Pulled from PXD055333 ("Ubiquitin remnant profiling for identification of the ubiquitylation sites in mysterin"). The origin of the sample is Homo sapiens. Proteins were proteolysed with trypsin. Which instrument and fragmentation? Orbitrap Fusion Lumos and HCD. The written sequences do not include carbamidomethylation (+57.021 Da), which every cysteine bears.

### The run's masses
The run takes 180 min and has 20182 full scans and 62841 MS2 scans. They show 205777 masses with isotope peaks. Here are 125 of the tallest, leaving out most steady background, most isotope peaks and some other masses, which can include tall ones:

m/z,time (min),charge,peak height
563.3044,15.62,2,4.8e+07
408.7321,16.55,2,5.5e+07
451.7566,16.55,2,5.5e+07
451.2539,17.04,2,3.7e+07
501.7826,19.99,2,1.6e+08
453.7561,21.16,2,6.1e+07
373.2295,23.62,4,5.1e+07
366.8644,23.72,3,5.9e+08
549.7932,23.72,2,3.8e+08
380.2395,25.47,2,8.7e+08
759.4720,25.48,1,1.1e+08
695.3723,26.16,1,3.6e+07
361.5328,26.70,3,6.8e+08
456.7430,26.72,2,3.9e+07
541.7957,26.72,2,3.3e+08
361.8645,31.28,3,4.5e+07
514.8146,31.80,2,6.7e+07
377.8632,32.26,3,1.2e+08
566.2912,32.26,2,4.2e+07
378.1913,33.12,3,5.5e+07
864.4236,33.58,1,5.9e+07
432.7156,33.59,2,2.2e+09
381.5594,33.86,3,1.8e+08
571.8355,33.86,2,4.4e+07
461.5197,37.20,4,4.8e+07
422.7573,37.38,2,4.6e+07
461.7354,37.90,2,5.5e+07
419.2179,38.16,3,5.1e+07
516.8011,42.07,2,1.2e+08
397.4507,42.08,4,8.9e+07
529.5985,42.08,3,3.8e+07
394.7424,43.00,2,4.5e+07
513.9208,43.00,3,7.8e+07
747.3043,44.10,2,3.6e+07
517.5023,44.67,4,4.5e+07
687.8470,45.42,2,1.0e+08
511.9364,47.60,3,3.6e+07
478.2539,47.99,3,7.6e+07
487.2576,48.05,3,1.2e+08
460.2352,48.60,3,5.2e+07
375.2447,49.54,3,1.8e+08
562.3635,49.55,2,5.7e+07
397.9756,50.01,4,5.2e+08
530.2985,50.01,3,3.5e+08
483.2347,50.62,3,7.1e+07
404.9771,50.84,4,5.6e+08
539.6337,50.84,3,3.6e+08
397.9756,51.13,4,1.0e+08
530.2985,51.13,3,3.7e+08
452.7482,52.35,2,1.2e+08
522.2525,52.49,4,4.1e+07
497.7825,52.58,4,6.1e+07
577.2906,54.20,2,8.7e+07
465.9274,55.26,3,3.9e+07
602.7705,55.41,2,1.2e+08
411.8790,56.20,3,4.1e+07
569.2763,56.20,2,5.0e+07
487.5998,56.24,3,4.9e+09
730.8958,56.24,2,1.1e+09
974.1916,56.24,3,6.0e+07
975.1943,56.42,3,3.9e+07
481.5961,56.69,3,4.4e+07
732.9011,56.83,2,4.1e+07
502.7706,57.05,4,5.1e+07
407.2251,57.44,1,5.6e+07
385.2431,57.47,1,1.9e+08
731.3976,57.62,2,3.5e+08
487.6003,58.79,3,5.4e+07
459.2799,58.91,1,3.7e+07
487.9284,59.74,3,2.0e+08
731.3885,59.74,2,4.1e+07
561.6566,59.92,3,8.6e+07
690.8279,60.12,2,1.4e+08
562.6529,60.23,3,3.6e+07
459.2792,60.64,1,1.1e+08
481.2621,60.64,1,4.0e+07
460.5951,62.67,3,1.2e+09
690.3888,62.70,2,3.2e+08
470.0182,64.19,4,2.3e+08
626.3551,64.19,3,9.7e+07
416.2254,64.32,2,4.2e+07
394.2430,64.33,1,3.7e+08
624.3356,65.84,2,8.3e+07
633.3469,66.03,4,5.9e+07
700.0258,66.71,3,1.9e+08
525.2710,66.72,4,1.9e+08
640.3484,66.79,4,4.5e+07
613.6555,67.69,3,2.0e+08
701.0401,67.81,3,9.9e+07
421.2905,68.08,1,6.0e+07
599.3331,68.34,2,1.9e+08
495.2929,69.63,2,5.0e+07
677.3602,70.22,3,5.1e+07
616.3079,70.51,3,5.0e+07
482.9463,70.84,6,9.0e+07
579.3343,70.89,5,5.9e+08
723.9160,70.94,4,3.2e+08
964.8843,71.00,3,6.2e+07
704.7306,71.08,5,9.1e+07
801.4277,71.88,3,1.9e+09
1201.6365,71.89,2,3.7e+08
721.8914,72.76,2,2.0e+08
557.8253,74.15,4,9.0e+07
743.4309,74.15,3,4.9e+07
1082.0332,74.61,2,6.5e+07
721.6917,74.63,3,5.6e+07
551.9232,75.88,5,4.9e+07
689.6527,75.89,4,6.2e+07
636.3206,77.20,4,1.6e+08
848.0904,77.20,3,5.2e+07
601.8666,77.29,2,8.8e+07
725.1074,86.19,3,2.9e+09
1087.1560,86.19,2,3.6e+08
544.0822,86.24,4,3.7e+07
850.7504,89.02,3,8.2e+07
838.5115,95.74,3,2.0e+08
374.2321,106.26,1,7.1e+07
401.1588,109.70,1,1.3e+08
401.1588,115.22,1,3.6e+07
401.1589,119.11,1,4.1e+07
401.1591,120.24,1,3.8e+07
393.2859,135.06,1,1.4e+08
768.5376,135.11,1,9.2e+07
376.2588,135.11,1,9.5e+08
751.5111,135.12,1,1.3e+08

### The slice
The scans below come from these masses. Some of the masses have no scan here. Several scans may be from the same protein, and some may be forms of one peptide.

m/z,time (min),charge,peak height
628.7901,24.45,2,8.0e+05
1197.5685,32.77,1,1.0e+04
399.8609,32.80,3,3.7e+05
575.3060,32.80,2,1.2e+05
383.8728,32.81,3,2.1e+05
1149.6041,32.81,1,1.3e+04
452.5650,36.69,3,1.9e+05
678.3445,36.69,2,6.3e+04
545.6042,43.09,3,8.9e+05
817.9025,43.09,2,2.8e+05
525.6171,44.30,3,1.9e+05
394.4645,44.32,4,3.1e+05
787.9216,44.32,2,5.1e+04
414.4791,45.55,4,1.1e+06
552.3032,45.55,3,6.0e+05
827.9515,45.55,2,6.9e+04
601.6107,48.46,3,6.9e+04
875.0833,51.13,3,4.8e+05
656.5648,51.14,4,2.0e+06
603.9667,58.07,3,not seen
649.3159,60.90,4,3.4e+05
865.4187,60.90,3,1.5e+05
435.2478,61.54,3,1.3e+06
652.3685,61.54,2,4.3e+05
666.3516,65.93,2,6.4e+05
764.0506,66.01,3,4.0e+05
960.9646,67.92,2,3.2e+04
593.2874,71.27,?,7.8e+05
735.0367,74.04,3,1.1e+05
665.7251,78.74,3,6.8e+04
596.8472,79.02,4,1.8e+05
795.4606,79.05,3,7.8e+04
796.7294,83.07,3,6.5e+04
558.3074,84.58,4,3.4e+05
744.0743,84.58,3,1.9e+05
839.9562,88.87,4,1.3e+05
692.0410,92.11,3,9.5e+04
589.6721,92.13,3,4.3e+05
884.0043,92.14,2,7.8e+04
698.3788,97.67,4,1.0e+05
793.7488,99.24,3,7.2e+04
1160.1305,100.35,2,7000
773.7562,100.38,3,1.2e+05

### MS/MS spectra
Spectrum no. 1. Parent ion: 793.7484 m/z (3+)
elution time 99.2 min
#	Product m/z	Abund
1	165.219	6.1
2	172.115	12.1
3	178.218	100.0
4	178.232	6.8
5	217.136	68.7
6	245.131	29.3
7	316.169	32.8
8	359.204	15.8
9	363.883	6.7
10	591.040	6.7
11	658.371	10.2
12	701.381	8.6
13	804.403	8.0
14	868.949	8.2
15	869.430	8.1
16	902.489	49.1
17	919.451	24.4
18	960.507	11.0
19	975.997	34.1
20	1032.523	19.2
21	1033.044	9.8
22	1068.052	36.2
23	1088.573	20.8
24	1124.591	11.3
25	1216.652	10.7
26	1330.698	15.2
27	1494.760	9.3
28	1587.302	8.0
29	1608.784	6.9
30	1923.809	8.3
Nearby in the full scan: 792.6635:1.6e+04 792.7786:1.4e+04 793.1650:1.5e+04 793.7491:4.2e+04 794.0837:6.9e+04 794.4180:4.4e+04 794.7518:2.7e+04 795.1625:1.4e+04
Marked peaks:
y(3) +SPR: 359.204
y(5) +WL: 658.371
y(7) +PF: 902.489
y(8) +W: 1088.573
y(9) +K: 1216.652
y(11) +GG: 1330.698
y(13)++ +NY: 804.403
y(15)++ +TE: 919.451
y(16)++ +L: 975.997
y(17)++ +I: 1032.523
y(18)++ +A: 1068.052
y(19)++ +I: 1124.591
b(2) +MI: 245.131
b(3) +A: 316.169
b(8)-NH3: 869.430
a(2): 217.136
Putative IDs:
- MIAILTENYGGKWPFWLSPR [secure]
Protein: Threonine--tRNA ligase 1, cytoplasmic (TARS1, P26639)

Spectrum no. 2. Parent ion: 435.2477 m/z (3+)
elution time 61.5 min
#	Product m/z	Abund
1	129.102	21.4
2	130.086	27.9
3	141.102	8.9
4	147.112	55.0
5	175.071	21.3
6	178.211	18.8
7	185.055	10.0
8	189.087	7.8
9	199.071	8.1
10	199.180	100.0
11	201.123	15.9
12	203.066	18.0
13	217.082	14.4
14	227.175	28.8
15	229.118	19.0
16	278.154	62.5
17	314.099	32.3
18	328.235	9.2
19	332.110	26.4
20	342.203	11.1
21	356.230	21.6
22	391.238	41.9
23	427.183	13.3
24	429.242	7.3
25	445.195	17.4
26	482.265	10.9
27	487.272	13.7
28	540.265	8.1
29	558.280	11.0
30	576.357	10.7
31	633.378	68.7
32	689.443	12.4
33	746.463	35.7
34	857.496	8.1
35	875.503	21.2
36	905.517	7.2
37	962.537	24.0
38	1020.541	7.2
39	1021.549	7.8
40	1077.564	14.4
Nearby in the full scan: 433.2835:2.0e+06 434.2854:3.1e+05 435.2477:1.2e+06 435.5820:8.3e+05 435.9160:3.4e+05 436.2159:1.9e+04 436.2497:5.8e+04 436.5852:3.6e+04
Marked peaks:
y(1) +K: 147.112
y(2) +M: 278.154
y(3) +I: 391.238
y(4) +K[+114.0429]: 633.378
y(5) +I: 746.463
y(6) +E: 875.503
y(7) +S: 962.537
y(8) +D: 1077.564
b(2) +LL: 227.175
b(3) +D: 342.203
b(4) +S: 429.242
b(5) +E: 558.280
y(1)-H2O: 129.102
y(1)-NH3: 130.086
y(6)-H2O: 857.496
b(5)-H2O: 540.265
a(2): 199.180
int DS-CO: 175.071
int DS-H2O: 185.055
int SE-CO: 189.087
int SE-H2O: 199.071
int LD-CO: 201.123
int DS: 203.066
int SE: 217.082
int LD: 229.118
int DSE-H2O: 314.099
int IK[+114.0429]-CO: 328.235
int DSE: 332.110
int IK[+114.0429]: 356.230
int LDSE: 445.195
int K[+114.0429]IM: 487.272
Putative IDs:
- LLDSEIK[+114.0429]IMK [secure]
Protein: 26S proteasome regulatory subunit 6A (PSMC3, P17980)

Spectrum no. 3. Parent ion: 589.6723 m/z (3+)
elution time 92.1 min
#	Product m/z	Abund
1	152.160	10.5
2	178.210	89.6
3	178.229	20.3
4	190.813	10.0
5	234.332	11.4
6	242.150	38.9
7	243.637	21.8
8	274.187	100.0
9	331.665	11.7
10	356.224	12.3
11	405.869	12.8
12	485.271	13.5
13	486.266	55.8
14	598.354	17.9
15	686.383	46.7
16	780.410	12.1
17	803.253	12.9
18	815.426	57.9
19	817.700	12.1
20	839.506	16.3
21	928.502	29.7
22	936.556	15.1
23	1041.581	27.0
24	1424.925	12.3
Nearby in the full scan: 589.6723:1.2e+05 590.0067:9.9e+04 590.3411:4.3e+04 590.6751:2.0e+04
Marked peaks:
y(2) +VR: 274.187
y(4) +PD: 486.266
y(4)++: 243.637
y(6) +SL: 686.383
y(7) +E: 815.426
y(8) +L: 928.502
y(9) +L: 1041.581
b(2) +LQ: 242.150
b(6): 839.506
int LEK[+114.0429]: 485.271
int LEK[+114.0429]L: 598.354
Putative IDs:
- LQLEK[+114.0429]LLESLPDVR [secure]
Protein: Tyrosine-protein kinase Mer (MERTK, Q12866)

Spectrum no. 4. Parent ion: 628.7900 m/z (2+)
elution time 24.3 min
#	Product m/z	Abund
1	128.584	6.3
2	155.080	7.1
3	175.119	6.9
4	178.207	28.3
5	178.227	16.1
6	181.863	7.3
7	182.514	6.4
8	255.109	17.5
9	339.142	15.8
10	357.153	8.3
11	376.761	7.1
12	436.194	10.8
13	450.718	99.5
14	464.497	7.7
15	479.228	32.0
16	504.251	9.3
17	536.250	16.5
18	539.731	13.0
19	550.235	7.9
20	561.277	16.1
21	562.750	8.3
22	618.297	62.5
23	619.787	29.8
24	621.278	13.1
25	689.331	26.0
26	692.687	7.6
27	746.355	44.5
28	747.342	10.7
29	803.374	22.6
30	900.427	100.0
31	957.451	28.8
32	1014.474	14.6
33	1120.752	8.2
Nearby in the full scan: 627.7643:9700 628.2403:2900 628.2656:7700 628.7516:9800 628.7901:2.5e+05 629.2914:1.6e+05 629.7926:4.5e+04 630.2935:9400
Marked peaks:
y(1) +R: 175.119
y(5): 504.251
y(6) +G: 561.277
y(7) +G: 618.297
y(8) +A: 689.331
y(9) +G: 746.355
y(10) +G: 803.374
y(11) +P: 900.427
y(11)++: 450.718
y(12) +G: 957.451
y(12)++: 479.228
y(13) +G: 1014.474
y(14)++ +G: 536.250
b(6): 357.153
b(6)-H2O: 339.142
b(7)-H2O: 436.194
b(9)-H2O: 550.235
b(10)-H2O: 621.278
precursor-H2O++: 619.787
int GP: 155.080
Putative IDs:
- GGAGGGPGGAGGGSGQR [secure]
Protein: Phosphofurin acidic cluster sorting protein 1 (PACS1, Q6VY07)

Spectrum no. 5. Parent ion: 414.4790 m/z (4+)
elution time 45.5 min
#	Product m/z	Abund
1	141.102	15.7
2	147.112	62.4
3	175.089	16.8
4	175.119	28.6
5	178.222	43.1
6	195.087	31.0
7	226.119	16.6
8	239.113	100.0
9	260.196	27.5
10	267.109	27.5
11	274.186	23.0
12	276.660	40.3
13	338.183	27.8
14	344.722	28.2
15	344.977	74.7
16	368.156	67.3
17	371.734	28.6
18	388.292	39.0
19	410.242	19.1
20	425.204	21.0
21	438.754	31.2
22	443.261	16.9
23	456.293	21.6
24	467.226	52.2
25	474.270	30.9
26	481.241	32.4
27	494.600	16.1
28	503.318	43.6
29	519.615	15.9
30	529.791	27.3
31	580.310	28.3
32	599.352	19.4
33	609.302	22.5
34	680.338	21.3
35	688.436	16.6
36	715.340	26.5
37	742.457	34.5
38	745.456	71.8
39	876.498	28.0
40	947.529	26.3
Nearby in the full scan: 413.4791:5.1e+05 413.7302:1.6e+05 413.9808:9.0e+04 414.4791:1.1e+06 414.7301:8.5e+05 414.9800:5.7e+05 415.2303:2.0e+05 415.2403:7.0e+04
Marked peaks:
y(1) +K: 147.112
y(2) +I: 260.196
y(3) +K: 388.292
y(4) +D: 503.318
y(5) +K[+114.0429]: 745.456
y(6) +M: 876.498
y(6)++: 438.754
y(7) +A: 947.529
y(7)++: 474.270
b(3) +VTH: 338.183
b(4) +E: 467.226
b(5) +L: 580.310
y(8)-NH3++: 529.791
int THE: 368.156
int THEL: 481.241
int K[+114.0429]DKI: 599.352
Putative IDs:
- VTHELQAMK[+114.0429]DKIK [secure]
Protein: 26S proteasome regulatory subunit 6A (PSMC3, P17980)

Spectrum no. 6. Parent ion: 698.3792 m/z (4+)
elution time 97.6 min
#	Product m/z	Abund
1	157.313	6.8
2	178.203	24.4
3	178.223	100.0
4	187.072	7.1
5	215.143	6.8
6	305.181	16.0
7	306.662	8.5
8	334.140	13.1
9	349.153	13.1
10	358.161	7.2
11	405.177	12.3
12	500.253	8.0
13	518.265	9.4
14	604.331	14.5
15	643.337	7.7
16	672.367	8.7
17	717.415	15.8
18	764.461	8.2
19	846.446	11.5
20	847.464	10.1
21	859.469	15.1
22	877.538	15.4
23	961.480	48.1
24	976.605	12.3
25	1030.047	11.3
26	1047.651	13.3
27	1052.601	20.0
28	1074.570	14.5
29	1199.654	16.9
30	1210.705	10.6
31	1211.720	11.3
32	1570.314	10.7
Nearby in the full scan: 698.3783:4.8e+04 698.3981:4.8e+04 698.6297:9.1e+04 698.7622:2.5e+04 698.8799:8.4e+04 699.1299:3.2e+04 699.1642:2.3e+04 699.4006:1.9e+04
Marked peaks:
y(3) +GTK: 305.181
y(6) +DAI: 604.331
y(7) +L: 717.415
y(9) +DE: 961.480
y(10) +I: 1074.570
b(2) +DA: 187.072
b(3) +F: 334.140
b(4) +A: 405.177
b(5) +L: 518.265
b(5)-H2O: 500.253
int IDE: 358.161
Putative IDs:
- DAFALAK[+114.0429]EKAPSIIFIDELDAIGTK [uncertain]
- DAFALAKEK[+114.0429]APSIIFIDELDAIGTK [uncertain]
Protein: 26S proteasome regulatory subunit 6A (PSMC3, P17980)

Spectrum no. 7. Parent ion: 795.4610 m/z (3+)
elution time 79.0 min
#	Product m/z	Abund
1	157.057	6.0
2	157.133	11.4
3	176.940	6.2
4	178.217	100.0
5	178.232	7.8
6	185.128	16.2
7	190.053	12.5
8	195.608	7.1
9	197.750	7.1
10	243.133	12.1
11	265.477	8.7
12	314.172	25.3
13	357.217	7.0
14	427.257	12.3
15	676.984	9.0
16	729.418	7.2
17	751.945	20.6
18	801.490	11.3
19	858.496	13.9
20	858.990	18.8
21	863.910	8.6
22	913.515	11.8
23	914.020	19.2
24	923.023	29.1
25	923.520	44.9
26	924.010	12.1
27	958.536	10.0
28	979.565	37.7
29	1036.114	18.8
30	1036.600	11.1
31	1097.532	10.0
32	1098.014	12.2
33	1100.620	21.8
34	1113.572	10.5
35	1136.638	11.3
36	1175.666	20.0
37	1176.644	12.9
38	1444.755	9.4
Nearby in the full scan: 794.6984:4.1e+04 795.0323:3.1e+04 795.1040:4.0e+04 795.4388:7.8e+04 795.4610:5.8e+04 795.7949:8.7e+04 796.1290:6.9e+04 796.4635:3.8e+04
Marked peaks:
y(9): 1175.666
y(12)++ +TLI: 751.945
y(13)++ +V: 801.490
y(14)++ +N: 858.496
y(15)++ +E: 923.023
y(16)++ +L: 979.565
y(17)++ +L: 1036.114
y(18)++ +E: 1100.620
b(2) +IA: 185.128
b(3) +E: 314.172
b(4) +L: 427.257
y(15)-H2O++: 914.020
a(2): 157.133
int EL: 243.133
y(14)++ iso1: 858.990
y(15)++ iso1: 923.520
Putative IDs:
- IAELLENVTLIHK[+114.0429]PVSLQPR [probable]
Protein: Ubiquitin carboxyl-terminal hydrolase 10 (USP10, Q14694)

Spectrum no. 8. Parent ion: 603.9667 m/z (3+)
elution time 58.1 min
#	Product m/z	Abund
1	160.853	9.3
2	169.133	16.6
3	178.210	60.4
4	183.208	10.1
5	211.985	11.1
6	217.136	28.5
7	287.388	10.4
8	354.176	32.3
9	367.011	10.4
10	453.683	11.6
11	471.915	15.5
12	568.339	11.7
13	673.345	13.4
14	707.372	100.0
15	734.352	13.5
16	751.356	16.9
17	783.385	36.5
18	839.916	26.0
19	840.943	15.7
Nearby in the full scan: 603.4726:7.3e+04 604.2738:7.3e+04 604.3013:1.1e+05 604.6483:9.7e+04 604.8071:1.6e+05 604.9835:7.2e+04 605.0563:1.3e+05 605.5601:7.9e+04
Marked peaks:
y(6): 751.356
y(11)++: 783.385
y(12)++ +L: 839.916
a(2): 217.136
Putative IDs:
- MLK[+114.0429]EWEKFQEEAK [uncertain]
- MLKEWEK[+114.0429]FQEEAK [outside chance]
Protein: Threonine--tRNA ligase 1, cytoplasmic (TARS1, P26639)

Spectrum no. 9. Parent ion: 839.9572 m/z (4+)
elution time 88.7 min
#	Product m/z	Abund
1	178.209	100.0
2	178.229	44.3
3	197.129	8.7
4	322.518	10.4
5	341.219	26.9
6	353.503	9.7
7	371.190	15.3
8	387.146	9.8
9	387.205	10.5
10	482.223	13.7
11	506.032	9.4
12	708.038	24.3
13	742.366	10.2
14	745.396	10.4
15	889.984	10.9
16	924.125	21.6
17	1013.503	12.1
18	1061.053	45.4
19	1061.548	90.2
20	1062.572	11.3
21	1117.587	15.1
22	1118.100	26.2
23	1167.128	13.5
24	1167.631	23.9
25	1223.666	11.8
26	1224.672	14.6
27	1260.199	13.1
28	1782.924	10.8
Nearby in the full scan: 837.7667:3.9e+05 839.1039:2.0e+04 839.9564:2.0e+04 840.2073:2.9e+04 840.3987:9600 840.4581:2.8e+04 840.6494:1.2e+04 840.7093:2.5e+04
Marked peaks:
y(3) +PPK: 341.219
y(14)++: 889.984
y(17)++ +PMN: 1061.053
y(18)++ +L: 1117.587
y(18)+++: 745.396
y(19)++ +V: 1167.128
y(20)++ +I: 1223.666
b(4)-NH3: 482.223
int IQE: 371.190
y(17)++ iso1: 1061.548
y(19)++ iso1: 1167.631
Putative IDs:
- QIQELVEAIVLPMNHK[+114.0429]EKFENLGIQPPK [outside chance]
- QIQELVEAIVLPMNHKEK[+114.0429]FENLGIQPPK [outside chance]
Protein: 26S proteasome regulatory subunit 6A (PSMC3, P17980), if the peptide is right

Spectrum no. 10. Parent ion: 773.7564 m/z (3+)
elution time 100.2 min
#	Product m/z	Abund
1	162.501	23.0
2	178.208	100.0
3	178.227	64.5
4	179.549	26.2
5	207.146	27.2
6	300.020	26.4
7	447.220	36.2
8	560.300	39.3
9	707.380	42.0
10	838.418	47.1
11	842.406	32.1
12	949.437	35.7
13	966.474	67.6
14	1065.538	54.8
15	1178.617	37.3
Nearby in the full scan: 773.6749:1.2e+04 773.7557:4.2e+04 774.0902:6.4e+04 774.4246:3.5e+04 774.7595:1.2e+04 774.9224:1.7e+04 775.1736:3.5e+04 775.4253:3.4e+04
Marked peaks:
y(5): 447.220
y(6) +I: 560.300
y(7) +F: 707.380
y(8) +M: 838.418
y(9) +Q: 966.474
y(10) +V: 1065.538
y(11) +L: 1178.617
y(9)-NH3: 949.437
Putative IDs:
- ATFLK[+114.0429]LAGPQLVQMFIGDGAK [probable]
Protein: 26S proteasome regulatory subunit 6A (PSMC3, P17980)

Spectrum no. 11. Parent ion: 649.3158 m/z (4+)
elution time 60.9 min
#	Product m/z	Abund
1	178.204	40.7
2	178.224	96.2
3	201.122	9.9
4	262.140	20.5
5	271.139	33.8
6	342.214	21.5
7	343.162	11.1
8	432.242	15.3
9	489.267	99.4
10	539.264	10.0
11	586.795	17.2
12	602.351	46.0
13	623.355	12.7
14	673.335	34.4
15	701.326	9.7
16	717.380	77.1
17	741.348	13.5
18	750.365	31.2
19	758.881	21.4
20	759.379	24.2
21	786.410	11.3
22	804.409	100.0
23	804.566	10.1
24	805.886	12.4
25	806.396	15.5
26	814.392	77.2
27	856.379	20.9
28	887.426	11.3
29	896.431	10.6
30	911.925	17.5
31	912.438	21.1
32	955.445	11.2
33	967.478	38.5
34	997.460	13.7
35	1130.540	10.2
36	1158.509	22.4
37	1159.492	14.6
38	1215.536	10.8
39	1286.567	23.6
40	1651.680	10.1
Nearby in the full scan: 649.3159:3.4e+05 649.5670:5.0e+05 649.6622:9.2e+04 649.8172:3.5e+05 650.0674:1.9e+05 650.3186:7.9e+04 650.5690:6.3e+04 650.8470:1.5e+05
Marked peaks:
y(2) +DK: 262.140
y(4) +GL: 432.242
y(5) +G: 489.267
y(6) +I: 602.351
y(7) +D: 717.380
y(8) +S: 804.409
y(9) +Y: 967.478
y(16)++: 911.925
b(2) +VK[+114.0429]: 342.214
b(5) +AME: 673.335
b(7) +VD: 887.426
b(9)++ +ER: 586.795
b(12)++ +PTE: 750.365
b(13)++ +Q: 814.392
y(10)-H2O++: 539.264
b(13)-NH3++: 805.886
int DIGG: 343.162
Putative IDs:
- VK[+114.0429]AMEVDERPTEQYSDIGGLDK [secure]
Protein: 26S proteasome regulatory subunit 6A (PSMC3, P17980)

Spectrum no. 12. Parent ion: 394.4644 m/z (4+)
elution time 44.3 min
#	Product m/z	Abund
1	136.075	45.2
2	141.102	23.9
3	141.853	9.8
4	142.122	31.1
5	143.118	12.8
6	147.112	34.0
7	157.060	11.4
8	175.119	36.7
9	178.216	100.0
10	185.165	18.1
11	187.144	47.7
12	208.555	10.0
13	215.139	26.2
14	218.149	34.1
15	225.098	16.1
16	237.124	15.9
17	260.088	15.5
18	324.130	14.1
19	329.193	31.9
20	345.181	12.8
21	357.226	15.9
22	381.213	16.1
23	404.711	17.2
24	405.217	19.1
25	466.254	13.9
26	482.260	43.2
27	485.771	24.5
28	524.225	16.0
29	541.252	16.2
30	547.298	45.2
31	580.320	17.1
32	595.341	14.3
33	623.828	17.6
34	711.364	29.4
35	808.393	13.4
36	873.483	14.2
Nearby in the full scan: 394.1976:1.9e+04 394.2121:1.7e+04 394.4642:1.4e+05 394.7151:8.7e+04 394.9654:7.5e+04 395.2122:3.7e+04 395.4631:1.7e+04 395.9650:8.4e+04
Marked peaks:
y(1) +K: 147.112
y(2) +A: 218.149
y(3) +Y: 381.213
y(4) +T: 482.260
y(5) +I: 595.341
b(2) +IT: 215.139
b(9)++: 547.298
a(2): 187.144
int PSHAM: 524.225
Imm-Y: 136.075
Putative IDs:
- ITPSHAMK[+114.0429]ITYAK [secure]
Protein: U2 small nuclear ribonucleoprotein B'' (SNRPB2, P08579)

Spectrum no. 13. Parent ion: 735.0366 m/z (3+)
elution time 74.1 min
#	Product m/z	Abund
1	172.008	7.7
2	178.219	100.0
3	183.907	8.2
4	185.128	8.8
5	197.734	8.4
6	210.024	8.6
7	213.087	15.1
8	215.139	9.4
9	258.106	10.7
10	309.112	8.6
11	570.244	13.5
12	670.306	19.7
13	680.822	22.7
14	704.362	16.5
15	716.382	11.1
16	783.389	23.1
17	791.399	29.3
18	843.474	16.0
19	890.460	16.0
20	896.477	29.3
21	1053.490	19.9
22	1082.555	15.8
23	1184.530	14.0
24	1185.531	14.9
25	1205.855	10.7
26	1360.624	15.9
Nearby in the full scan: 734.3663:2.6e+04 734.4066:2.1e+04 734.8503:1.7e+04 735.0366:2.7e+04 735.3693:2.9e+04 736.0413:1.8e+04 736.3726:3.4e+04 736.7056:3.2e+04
Marked peaks:
y(6): 704.362
y(7) +S: 791.399
y(8) +V: 890.460
y(12): 1360.624
y(12)++: 680.822
b(6): 843.474
int PDEEV: 570.244
Putative IDs:
- TTK[+114.0429]LWVPDEEVSPETMVK [uncertain]
Protein: Sister chromatid cohesion protein PDS5 homolog B (PDS5B, Q9NTI5), if the peptide is right

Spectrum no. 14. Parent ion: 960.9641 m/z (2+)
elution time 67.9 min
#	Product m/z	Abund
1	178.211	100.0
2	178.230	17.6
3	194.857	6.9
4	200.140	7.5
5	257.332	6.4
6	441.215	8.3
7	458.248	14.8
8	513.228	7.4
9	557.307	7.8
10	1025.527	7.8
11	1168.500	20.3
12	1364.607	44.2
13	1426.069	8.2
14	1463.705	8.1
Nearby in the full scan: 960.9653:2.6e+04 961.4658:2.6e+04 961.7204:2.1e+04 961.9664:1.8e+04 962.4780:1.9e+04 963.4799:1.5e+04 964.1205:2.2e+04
Marked peaks:
y(10): 1168.500
y(12) +PV: 1364.607
y(13) +V: 1463.705
b(4): 458.248
b(5) +V: 557.307
b(4)-NH3: 441.215
a(2): 200.140
Putative IDs:
- QVMVVPVGPTCDEYAQK [uncertain]
Protein: Threonine--tRNA ligase 1, cytoplasmic (TARS1, P26639), if the peptide is right

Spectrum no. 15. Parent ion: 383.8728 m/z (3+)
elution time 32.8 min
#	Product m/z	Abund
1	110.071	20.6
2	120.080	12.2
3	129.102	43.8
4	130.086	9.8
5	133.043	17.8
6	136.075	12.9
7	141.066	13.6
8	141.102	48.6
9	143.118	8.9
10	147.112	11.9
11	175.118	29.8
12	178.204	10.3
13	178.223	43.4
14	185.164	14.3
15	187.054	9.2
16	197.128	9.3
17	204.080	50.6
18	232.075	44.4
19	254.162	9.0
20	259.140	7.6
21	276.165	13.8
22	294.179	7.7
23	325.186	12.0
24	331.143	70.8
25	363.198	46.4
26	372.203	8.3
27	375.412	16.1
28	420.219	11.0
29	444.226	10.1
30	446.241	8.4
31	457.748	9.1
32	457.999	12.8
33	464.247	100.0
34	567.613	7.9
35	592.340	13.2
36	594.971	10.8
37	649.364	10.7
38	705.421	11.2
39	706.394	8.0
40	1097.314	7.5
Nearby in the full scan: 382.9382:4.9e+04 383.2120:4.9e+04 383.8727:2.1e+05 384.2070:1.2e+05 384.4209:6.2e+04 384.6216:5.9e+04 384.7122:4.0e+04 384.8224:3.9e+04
Marked peaks:
y(1) +R: 175.118
y(2) +T: 276.165
y(3) +S: 363.198
y(4) +T: 464.247
b(2) +CA: 232.075
b(3) +V: 331.143
b(4) +I: 444.226
y(2)-NH3: 259.140
y(4)-H2O: 446.241
a(1): 133.043
a(2): 204.080
Putative IDs:
- CAVIK[+114.0429]TSTR [secure]
Protein: 26S proteasome regulatory subunit 6A (PSMC3, P17980)

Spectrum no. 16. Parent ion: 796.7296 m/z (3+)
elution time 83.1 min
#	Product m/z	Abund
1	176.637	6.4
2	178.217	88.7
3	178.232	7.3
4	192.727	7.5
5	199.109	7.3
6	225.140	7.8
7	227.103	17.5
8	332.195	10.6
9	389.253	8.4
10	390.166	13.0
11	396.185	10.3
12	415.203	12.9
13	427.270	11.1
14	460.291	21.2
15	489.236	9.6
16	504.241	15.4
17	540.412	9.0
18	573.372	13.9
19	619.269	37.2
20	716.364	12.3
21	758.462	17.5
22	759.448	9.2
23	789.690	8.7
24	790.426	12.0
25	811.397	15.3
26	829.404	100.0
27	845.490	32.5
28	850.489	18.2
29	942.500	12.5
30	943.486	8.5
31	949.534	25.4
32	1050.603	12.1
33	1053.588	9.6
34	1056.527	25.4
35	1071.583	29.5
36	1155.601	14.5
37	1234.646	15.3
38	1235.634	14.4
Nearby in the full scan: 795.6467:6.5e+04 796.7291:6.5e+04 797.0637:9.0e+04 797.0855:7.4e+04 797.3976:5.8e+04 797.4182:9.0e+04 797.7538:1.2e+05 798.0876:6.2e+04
Marked peaks:
y(2) +K[+114.0429]K: 389.253
y(3) +A: 460.291
y(4) +I: 573.372
y(6) +NY: 850.489
y(7) +V: 949.534
Putative IDs:
- FGNAFTEEDSELVVNYIAK[+114.0429]K [favoured]
- FGNAFTEEDSELVVNYIAKK[+114.0429] [outside chance]
Protein: Tyrosine-protein kinase Mer (MERTK, Q12866)

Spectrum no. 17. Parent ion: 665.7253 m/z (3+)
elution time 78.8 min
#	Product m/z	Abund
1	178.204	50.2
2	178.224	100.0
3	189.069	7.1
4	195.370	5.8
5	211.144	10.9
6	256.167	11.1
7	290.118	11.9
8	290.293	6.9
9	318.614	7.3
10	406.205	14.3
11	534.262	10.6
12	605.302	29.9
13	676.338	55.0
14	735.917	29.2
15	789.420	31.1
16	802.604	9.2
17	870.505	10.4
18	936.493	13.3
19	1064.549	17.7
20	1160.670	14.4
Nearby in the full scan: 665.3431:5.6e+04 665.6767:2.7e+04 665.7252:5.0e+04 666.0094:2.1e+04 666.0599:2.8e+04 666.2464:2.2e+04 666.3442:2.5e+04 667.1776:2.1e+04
Marked peaks:
y(10): 1160.670
y(13)++ +PNV: 735.917
y(16)++ +VGL: 870.505
b(3) +VGV: 256.167
Putative IDs:
- VGVVGLPNVGK[+114.0429]SSLINSLK [uncertain]
- VGVVGLPNVGKSSLINSLK[+114.0429] [outside chance]
Protein: Guanine nucleotide-binding protein-like 3-like protein (GNL3L, Q9NVN8), if the peptide is right

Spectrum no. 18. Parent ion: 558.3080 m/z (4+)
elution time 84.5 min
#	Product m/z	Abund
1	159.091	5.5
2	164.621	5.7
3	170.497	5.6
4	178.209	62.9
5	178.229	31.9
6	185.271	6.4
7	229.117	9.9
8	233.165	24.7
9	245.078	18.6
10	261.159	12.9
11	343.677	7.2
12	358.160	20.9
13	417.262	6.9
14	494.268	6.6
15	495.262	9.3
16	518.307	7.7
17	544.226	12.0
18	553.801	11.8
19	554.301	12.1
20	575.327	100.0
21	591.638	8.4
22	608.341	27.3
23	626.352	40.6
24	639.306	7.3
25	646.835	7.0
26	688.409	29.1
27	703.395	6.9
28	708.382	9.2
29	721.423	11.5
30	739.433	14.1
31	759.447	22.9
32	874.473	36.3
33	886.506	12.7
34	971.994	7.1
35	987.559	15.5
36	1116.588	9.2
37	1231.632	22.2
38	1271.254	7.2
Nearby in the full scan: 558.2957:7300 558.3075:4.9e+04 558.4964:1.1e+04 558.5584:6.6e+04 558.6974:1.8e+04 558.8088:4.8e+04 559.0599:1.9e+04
Marked peaks:
y(2) +K[+114.0429]R: 417.262
y(3) +T: 518.307
y(4) +G: 575.327
y(5) +I: 688.409
y(6) +A: 759.447
y(7) +D: 874.473
y(8) +L: 987.559
y(9) +E: 1116.588
y(10) +D: 1231.632
b(6): 626.352
b(7) +I: 739.433
b(8) +F: 886.506
b(5)-H2O: 495.262
b(6)-H2O: 608.341
b(7)-H2O: 721.423
precursor-H2O++++: 553.801
int ID: 229.117
int IF-CO: 233.165
int DE: 245.078
int IF: 261.159
int IDE: 358.160
Putative IDs:
- EKAPSIIFIDELDAIGTK[+114.0429]R [secure]
Protein: 26S proteasome regulatory subunit 6A (PSMC3, P17980)

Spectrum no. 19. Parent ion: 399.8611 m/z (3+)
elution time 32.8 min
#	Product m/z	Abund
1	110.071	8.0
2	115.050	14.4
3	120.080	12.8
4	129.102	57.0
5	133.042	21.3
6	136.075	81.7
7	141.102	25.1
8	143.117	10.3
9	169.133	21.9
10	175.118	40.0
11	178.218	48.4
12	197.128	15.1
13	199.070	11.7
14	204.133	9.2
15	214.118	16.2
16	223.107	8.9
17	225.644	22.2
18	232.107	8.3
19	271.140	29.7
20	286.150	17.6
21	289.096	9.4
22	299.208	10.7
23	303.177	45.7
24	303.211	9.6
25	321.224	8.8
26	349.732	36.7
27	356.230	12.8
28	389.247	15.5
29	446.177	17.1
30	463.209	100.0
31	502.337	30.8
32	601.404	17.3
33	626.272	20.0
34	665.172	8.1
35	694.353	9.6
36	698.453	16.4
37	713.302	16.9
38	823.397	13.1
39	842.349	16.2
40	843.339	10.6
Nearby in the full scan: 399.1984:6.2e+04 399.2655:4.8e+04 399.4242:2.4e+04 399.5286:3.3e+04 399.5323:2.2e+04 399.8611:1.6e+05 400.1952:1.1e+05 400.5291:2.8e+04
Marked peaks:
y(1) +R: 175.118
y(2) +Q: 303.177
y(3) +C: 463.209
y(3)++: 232.107
y(4) +Y: 626.272
y(5) +S: 713.302
y(6) +E: 842.349
b(2) +LK[+114.0429]: 356.230
y(2)-NH3: 286.150
y(3)-NH3: 446.177
int CQ: 289.096
Imm-C(cam): 133.042
Imm-Y: 136.075
Putative IDs:
- LK[+114.0429]ESYCQR [secure]
Protein: Small ubiquitin-related modifier 1 (SUMO1, P63165)

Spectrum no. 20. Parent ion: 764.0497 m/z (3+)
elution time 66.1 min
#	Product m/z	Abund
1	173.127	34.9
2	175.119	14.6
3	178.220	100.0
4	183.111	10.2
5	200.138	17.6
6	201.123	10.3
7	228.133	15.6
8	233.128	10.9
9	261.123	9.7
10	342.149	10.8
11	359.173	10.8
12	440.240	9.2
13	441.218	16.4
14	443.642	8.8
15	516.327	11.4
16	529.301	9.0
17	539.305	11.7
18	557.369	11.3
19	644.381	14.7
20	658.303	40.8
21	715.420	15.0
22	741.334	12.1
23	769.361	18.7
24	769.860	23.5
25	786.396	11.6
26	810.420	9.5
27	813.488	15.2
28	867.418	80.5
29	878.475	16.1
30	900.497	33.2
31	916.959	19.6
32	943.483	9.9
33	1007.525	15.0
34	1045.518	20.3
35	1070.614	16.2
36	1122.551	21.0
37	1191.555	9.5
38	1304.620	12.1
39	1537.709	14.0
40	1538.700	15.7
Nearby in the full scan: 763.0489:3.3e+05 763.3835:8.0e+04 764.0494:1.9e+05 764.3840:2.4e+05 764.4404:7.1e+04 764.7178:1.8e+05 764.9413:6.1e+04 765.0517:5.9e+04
Marked peaks:
y(1) +R: 175.119
y(3) +K[+114.0429]V: 516.327
y(4) +Q: 644.381
y(5) +A: 715.420
y(6) +Y: 878.475
y(7) +E: 1007.525
y(8) +D: 1122.551
y(12): 1537.709
y(12)++: 769.361
y(14)++ +PV: 867.418
y(15)++ +V: 916.959
b(2) +QV: 228.133
b(3) +M: 359.173
b(3)-NH3: 342.149
b(4)-H2O: 440.240
b(4)-NH3: 441.218
b(5)-H2O: 539.305
a(2): 200.138
y(12)++ iso1: 769.860
y(12) iso1: 1538.700
Putative IDs:
- QVMVVPVGPTCDEYAQK[+114.0429]VR [secure]
Protein: Threonine--tRNA ligase 1, cytoplasmic (TARS1, P26639)

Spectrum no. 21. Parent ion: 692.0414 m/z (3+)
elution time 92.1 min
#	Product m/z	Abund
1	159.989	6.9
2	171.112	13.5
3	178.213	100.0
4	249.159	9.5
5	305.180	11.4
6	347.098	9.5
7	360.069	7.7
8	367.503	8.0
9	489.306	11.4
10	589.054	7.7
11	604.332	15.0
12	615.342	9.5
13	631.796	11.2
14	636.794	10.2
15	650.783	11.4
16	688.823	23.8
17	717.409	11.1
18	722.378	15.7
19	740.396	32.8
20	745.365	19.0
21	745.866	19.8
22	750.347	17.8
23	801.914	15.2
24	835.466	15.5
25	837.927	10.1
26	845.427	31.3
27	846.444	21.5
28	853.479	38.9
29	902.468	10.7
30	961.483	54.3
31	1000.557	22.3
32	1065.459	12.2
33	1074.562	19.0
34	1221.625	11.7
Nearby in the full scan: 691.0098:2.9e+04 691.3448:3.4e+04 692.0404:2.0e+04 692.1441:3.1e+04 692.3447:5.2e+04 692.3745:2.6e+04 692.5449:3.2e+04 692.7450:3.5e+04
Marked peaks:
y(3) +GTK: 305.180
y(5) +AI: 489.306
y(6) +D: 604.332
y(7) +L: 717.409
y(8) +E: 846.444
y(9) +D: 961.483
y(10) +I: 1074.562
y(11) +F: 1221.625
b(6): 740.396
b(7) +I: 853.479
b(8) +F: 1000.557
b(6)-H2O: 722.378
b(7)-H2O: 835.466
int IG: 171.112
Putative IDs:
- EK[+114.0429]APSIIFIDELDAIGTK [secure]
Protein: 26S proteasome regulatory subunit 6A (PSMC3, P17980)

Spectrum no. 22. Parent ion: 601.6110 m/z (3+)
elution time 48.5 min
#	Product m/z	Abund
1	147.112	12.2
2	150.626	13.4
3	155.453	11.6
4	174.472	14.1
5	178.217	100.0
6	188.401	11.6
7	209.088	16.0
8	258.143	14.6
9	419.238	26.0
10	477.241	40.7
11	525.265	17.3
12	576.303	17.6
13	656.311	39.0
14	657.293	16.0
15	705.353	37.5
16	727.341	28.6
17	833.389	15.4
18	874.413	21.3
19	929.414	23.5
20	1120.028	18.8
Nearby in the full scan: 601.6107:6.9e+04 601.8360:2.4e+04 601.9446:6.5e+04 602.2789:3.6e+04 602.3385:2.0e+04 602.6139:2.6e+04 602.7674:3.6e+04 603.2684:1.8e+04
Marked peaks:
y(1) +K: 147.112
y(4) +SYQ: 525.265
y(5) +M: 656.311
y(6) +A: 727.341
y(7) +F: 874.413
y(12)++: 833.389
b(6): 929.414
y(2)-NH3: 258.143
Putative IDs:
- HK[+114.0429]QYEEFAMSYQK [secure]
Protein: Regulator of nonsense transcripts 2 (UPF2, Q9HAU5)

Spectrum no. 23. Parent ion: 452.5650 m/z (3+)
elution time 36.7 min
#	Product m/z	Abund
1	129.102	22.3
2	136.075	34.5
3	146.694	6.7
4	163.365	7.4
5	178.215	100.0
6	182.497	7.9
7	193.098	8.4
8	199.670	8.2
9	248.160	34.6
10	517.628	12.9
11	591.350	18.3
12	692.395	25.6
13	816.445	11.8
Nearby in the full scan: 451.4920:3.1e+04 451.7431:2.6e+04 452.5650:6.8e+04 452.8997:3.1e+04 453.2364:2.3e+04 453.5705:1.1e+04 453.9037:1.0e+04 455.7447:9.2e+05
Marked peaks:
y(2) +TK: 248.160
y(4) +TK[+114.0429]: 591.350
y(5) +T: 692.395
y(1)-H2O: 129.102
Imm-Y: 136.075
Putative IDs:
- ESVQGYTTK[+114.0429]TK [probable]
Protein: Ubiquitin carboxyl-terminal hydrolase 10 (USP10, Q14694)

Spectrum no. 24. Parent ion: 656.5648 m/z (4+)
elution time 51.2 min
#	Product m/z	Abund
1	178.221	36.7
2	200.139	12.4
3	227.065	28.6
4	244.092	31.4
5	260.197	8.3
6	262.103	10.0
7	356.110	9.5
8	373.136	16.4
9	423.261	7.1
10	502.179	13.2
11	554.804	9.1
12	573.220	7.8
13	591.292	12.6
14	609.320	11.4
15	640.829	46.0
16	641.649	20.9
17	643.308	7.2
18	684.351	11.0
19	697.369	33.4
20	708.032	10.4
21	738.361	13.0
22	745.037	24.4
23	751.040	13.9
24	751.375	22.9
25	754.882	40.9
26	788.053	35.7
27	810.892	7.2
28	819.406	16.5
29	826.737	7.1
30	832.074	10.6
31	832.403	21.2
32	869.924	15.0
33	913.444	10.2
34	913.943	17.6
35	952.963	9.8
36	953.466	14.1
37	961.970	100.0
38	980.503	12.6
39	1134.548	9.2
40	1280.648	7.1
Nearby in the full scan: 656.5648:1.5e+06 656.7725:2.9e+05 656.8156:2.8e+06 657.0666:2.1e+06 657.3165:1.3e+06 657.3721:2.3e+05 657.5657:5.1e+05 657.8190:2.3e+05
Marked peaks:
y(2) +IK: 260.197
y(3) +Y: 423.261
y(5) +GE: 609.320
y(6) +E: 738.361
y(7) +K[+114.0429]: 980.503
y(8)++ +K: 554.804
y(10) +GD: 1280.648
y(10)++: 640.829
y(11)++ +L: 697.369
y(12)++ +D: 754.882
y(13)++ +E: 819.406
y(14)++ +T: 869.924
y(15)++ +S: 913.444
y(16)++ +P: 961.970
y(16)+++: 641.649
y(17)+++ +K: 684.351
y(18)+++ +A: 708.032
y(19)+++ +E: 751.040
y(21)+++ +DQ: 832.074
b(3) +[+42.0106]-SDQ: 373.136
b(4) +E: 502.179
b(5) +A: 573.220
y(13)-NH3++: 810.892
y(16)-H2O++: 952.963
y(16)-NH3++: 953.466
b(2)-H2O: 227.065
b(3)-NH3: 356.110
int AK: 200.139
int DQ: 244.092
y(19)+++ iso1: 751.375
y(21)+++ iso1: 832.403
y(15)++ iso1: 913.943
Putative IDs:
- [+42.0106]-SDQEAKPSTEDLGDKK[+114.0429]EGEYIK [probable]
- [+42.0106]-SDQEAKPSTEDLGDK[+114.0429]KEGEYIK [outside chance]
Protein: Small ubiquitin-related modifier 1 (SUMO1, P63165)

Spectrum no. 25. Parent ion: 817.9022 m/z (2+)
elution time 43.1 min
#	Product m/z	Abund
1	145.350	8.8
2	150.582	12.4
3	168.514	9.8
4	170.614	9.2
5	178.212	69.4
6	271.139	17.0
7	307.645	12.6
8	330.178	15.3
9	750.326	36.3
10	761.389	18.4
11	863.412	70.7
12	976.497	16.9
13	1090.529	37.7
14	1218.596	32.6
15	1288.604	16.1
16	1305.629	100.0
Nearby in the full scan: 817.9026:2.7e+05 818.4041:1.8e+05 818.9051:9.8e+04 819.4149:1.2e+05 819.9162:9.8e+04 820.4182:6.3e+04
Marked peaks:
y(6): 750.326
y(7) +L: 863.412
y(8) +I: 976.497
y(9) +N: 1090.529
y(10) +Q: 1218.596
y(11) +S: 1305.629
b(2) +SK[+114.0429]: 330.178
y(11)-NH3: 1288.604
Putative IDs:
- SK[+114.0429]SQNILSTEEER [secure]
Protein: MFS-type transporter SLC18B1 (SLC18B1, Q6NT16)

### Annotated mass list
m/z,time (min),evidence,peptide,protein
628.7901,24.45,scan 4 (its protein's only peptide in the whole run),GGAGGGPGGAGGGSGQR,PACS1 (rests on one peptide)
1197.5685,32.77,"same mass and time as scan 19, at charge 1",LK[+114.0429]ESYCQR,SUMO1
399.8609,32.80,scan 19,LK[+114.0429]ESYCQR,SUMO1
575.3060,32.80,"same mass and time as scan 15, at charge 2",CAVIK[+114.0429]TSTR,PSMC3
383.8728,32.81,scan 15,CAVIK[+114.0429]TSTR,PSMC3
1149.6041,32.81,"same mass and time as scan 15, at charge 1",CAVIK[+114.0429]TSTR,PSMC3
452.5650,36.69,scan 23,ESVQGYTTK[+114.0429]TK,USP10
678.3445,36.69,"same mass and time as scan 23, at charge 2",ESVQGYTTK[+114.0429]TK,USP10
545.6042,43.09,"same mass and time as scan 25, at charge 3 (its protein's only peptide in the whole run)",SK[+114.0429]SQNILSTEEER,SLC18B1 (rests on one peptide)
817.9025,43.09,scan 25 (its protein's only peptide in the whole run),SK[+114.0429]SQNILSTEEER,SLC18B1 (rests on one peptide)
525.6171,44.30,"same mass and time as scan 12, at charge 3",ITPSHAMK[+114.0429]ITYAK,SNRPB2
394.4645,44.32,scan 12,ITPSHAMK[+114.0429]ITYAK,SNRPB2
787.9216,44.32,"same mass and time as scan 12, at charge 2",ITPSHAMK[+114.0429]ITYAK,SNRPB2
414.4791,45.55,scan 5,VTHELQAMK[+114.0429]DKIK,PSMC3
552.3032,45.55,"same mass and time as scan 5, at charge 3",VTHELQAMK[+114.0429]DKIK,PSMC3
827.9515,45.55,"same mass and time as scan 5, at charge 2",VTHELQAMK[+114.0429]DKIK,PSMC3
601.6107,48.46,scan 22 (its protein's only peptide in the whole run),HK[+114.0429]QYEEFAMSYQK,UPF2 (rests on one peptide)
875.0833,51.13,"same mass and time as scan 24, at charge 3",[+42.0106]-SDQEAKPSTEDLGDKK[+114.0429]EGEYIK (site uncertain),SUMO1
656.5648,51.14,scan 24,[+42.0106]-SDQEAKPSTEDLGDKK[+114.0429]EGEYIK (site uncertain),SUMO1
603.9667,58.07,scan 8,MLK[+114.0429]EWEKFQEEAK (site uncertain),TARS1
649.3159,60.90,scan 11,VK[+114.0429]AMEVDERPTEQYSDIGGLDK,PSMC3
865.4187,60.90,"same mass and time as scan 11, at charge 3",VK[+114.0429]AMEVDERPTEQYSDIGGLDK,PSMC3
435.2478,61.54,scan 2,LLDSEIK[+114.0429]IMK,PSMC3
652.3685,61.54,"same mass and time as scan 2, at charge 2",LLDSEIK[+114.0429]IMK,PSMC3
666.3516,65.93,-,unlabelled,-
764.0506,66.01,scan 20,QVMVVPVGPTCDEYAQK[+114.0429]VR,TARS1
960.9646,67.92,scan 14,QVMVVPVGPTCDEYAQK (uncertain),"TARS1, if the peptide is right"
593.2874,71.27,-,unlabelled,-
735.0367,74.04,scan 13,TTK[+114.0429]LWVPDEEVSPETMVK (uncertain),"PDS5B, if the peptide is right"
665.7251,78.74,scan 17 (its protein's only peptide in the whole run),VGVVGLPNVGK[+114.0429]SSLINSLK (only a guess),"GNL3L, if the peptide is right (rests on one peptide)"
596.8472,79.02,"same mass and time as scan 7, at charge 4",IAELLENVTLIHK[+114.0429]PVSLQPR,USP10
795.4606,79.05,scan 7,IAELLENVTLIHK[+114.0429]PVSLQPR,USP10
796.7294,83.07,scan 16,FGNAFTEEDSELVVNYIAK[+114.0429]K (site uncertain),MERTK
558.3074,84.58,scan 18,EKAPSIIFIDELDAIGTK[+114.0429]R,PSMC3
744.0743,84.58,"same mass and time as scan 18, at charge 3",EKAPSIIFIDELDAIGTK[+114.0429]R,PSMC3
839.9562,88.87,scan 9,QIQELVEAIVLPMNHK[+114.0429]EKFENLGIQPPK (only a guess),"PSMC3, if the peptide is right"
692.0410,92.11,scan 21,EK[+114.0429]APSIIFIDELDAIGTK,PSMC3
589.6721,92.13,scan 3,LQLEK[+114.0429]LLESLPDVR,MERTK
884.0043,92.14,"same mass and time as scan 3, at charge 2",LQLEK[+114.0429]LLESLPDVR,MERTK
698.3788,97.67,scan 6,DAFALAK[+114.0429]EKAPSIIFIDELDAIGTK (site uncertain),PSMC3
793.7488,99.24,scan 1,MIAILTENYGGKWPFWLSPR,TARS1
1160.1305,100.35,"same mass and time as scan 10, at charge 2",ATFLK[+114.0429]LAGPQLVQMFIGDGAK,PSMC3
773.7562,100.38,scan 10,ATFLK[+114.0429]LAGPQLVQMFIGDGAK,PSMC3

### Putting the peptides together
- Scans 1, 8 and 20: 3 peptides of Threonine--tRNA ligase 1, cytoplasmic (TARS1, P26639). These scans cover residues 307-319 and 600-638 of its 723 residues. Scan 14 may belong here too.
- Scans 2, 5, 6, 10, 11, 15, 18 and 21: 8 peptides of 26S proteasome regulatory subunit 6A (PSMC3, P17980). These scans cover residues 47-56, 62-74, 121-129, 172-193, 246-266 and 270-295 of its 439 residues. Scan 9 may belong here too.
- Scans 3 and 16: 2 peptides of Tyrosine-protein kinase Mer (MERTK, Q12866). These scans cover residues 534-553 and 852-865 of its 999 residues.
- Scans 7 and 23: 2 peptides of Ubiquitin carboxyl-terminal hydrolase 10 (USP10, Q14694). These scans cover residues 396-415 and 654-664 of its 798 residues.
- Scans 19 and 24: 2 peptides of Small ubiquitin-related modifier 1 (SUMO1, P63165). These scans cover residues 2-23 and 47-54 of its 101 residues.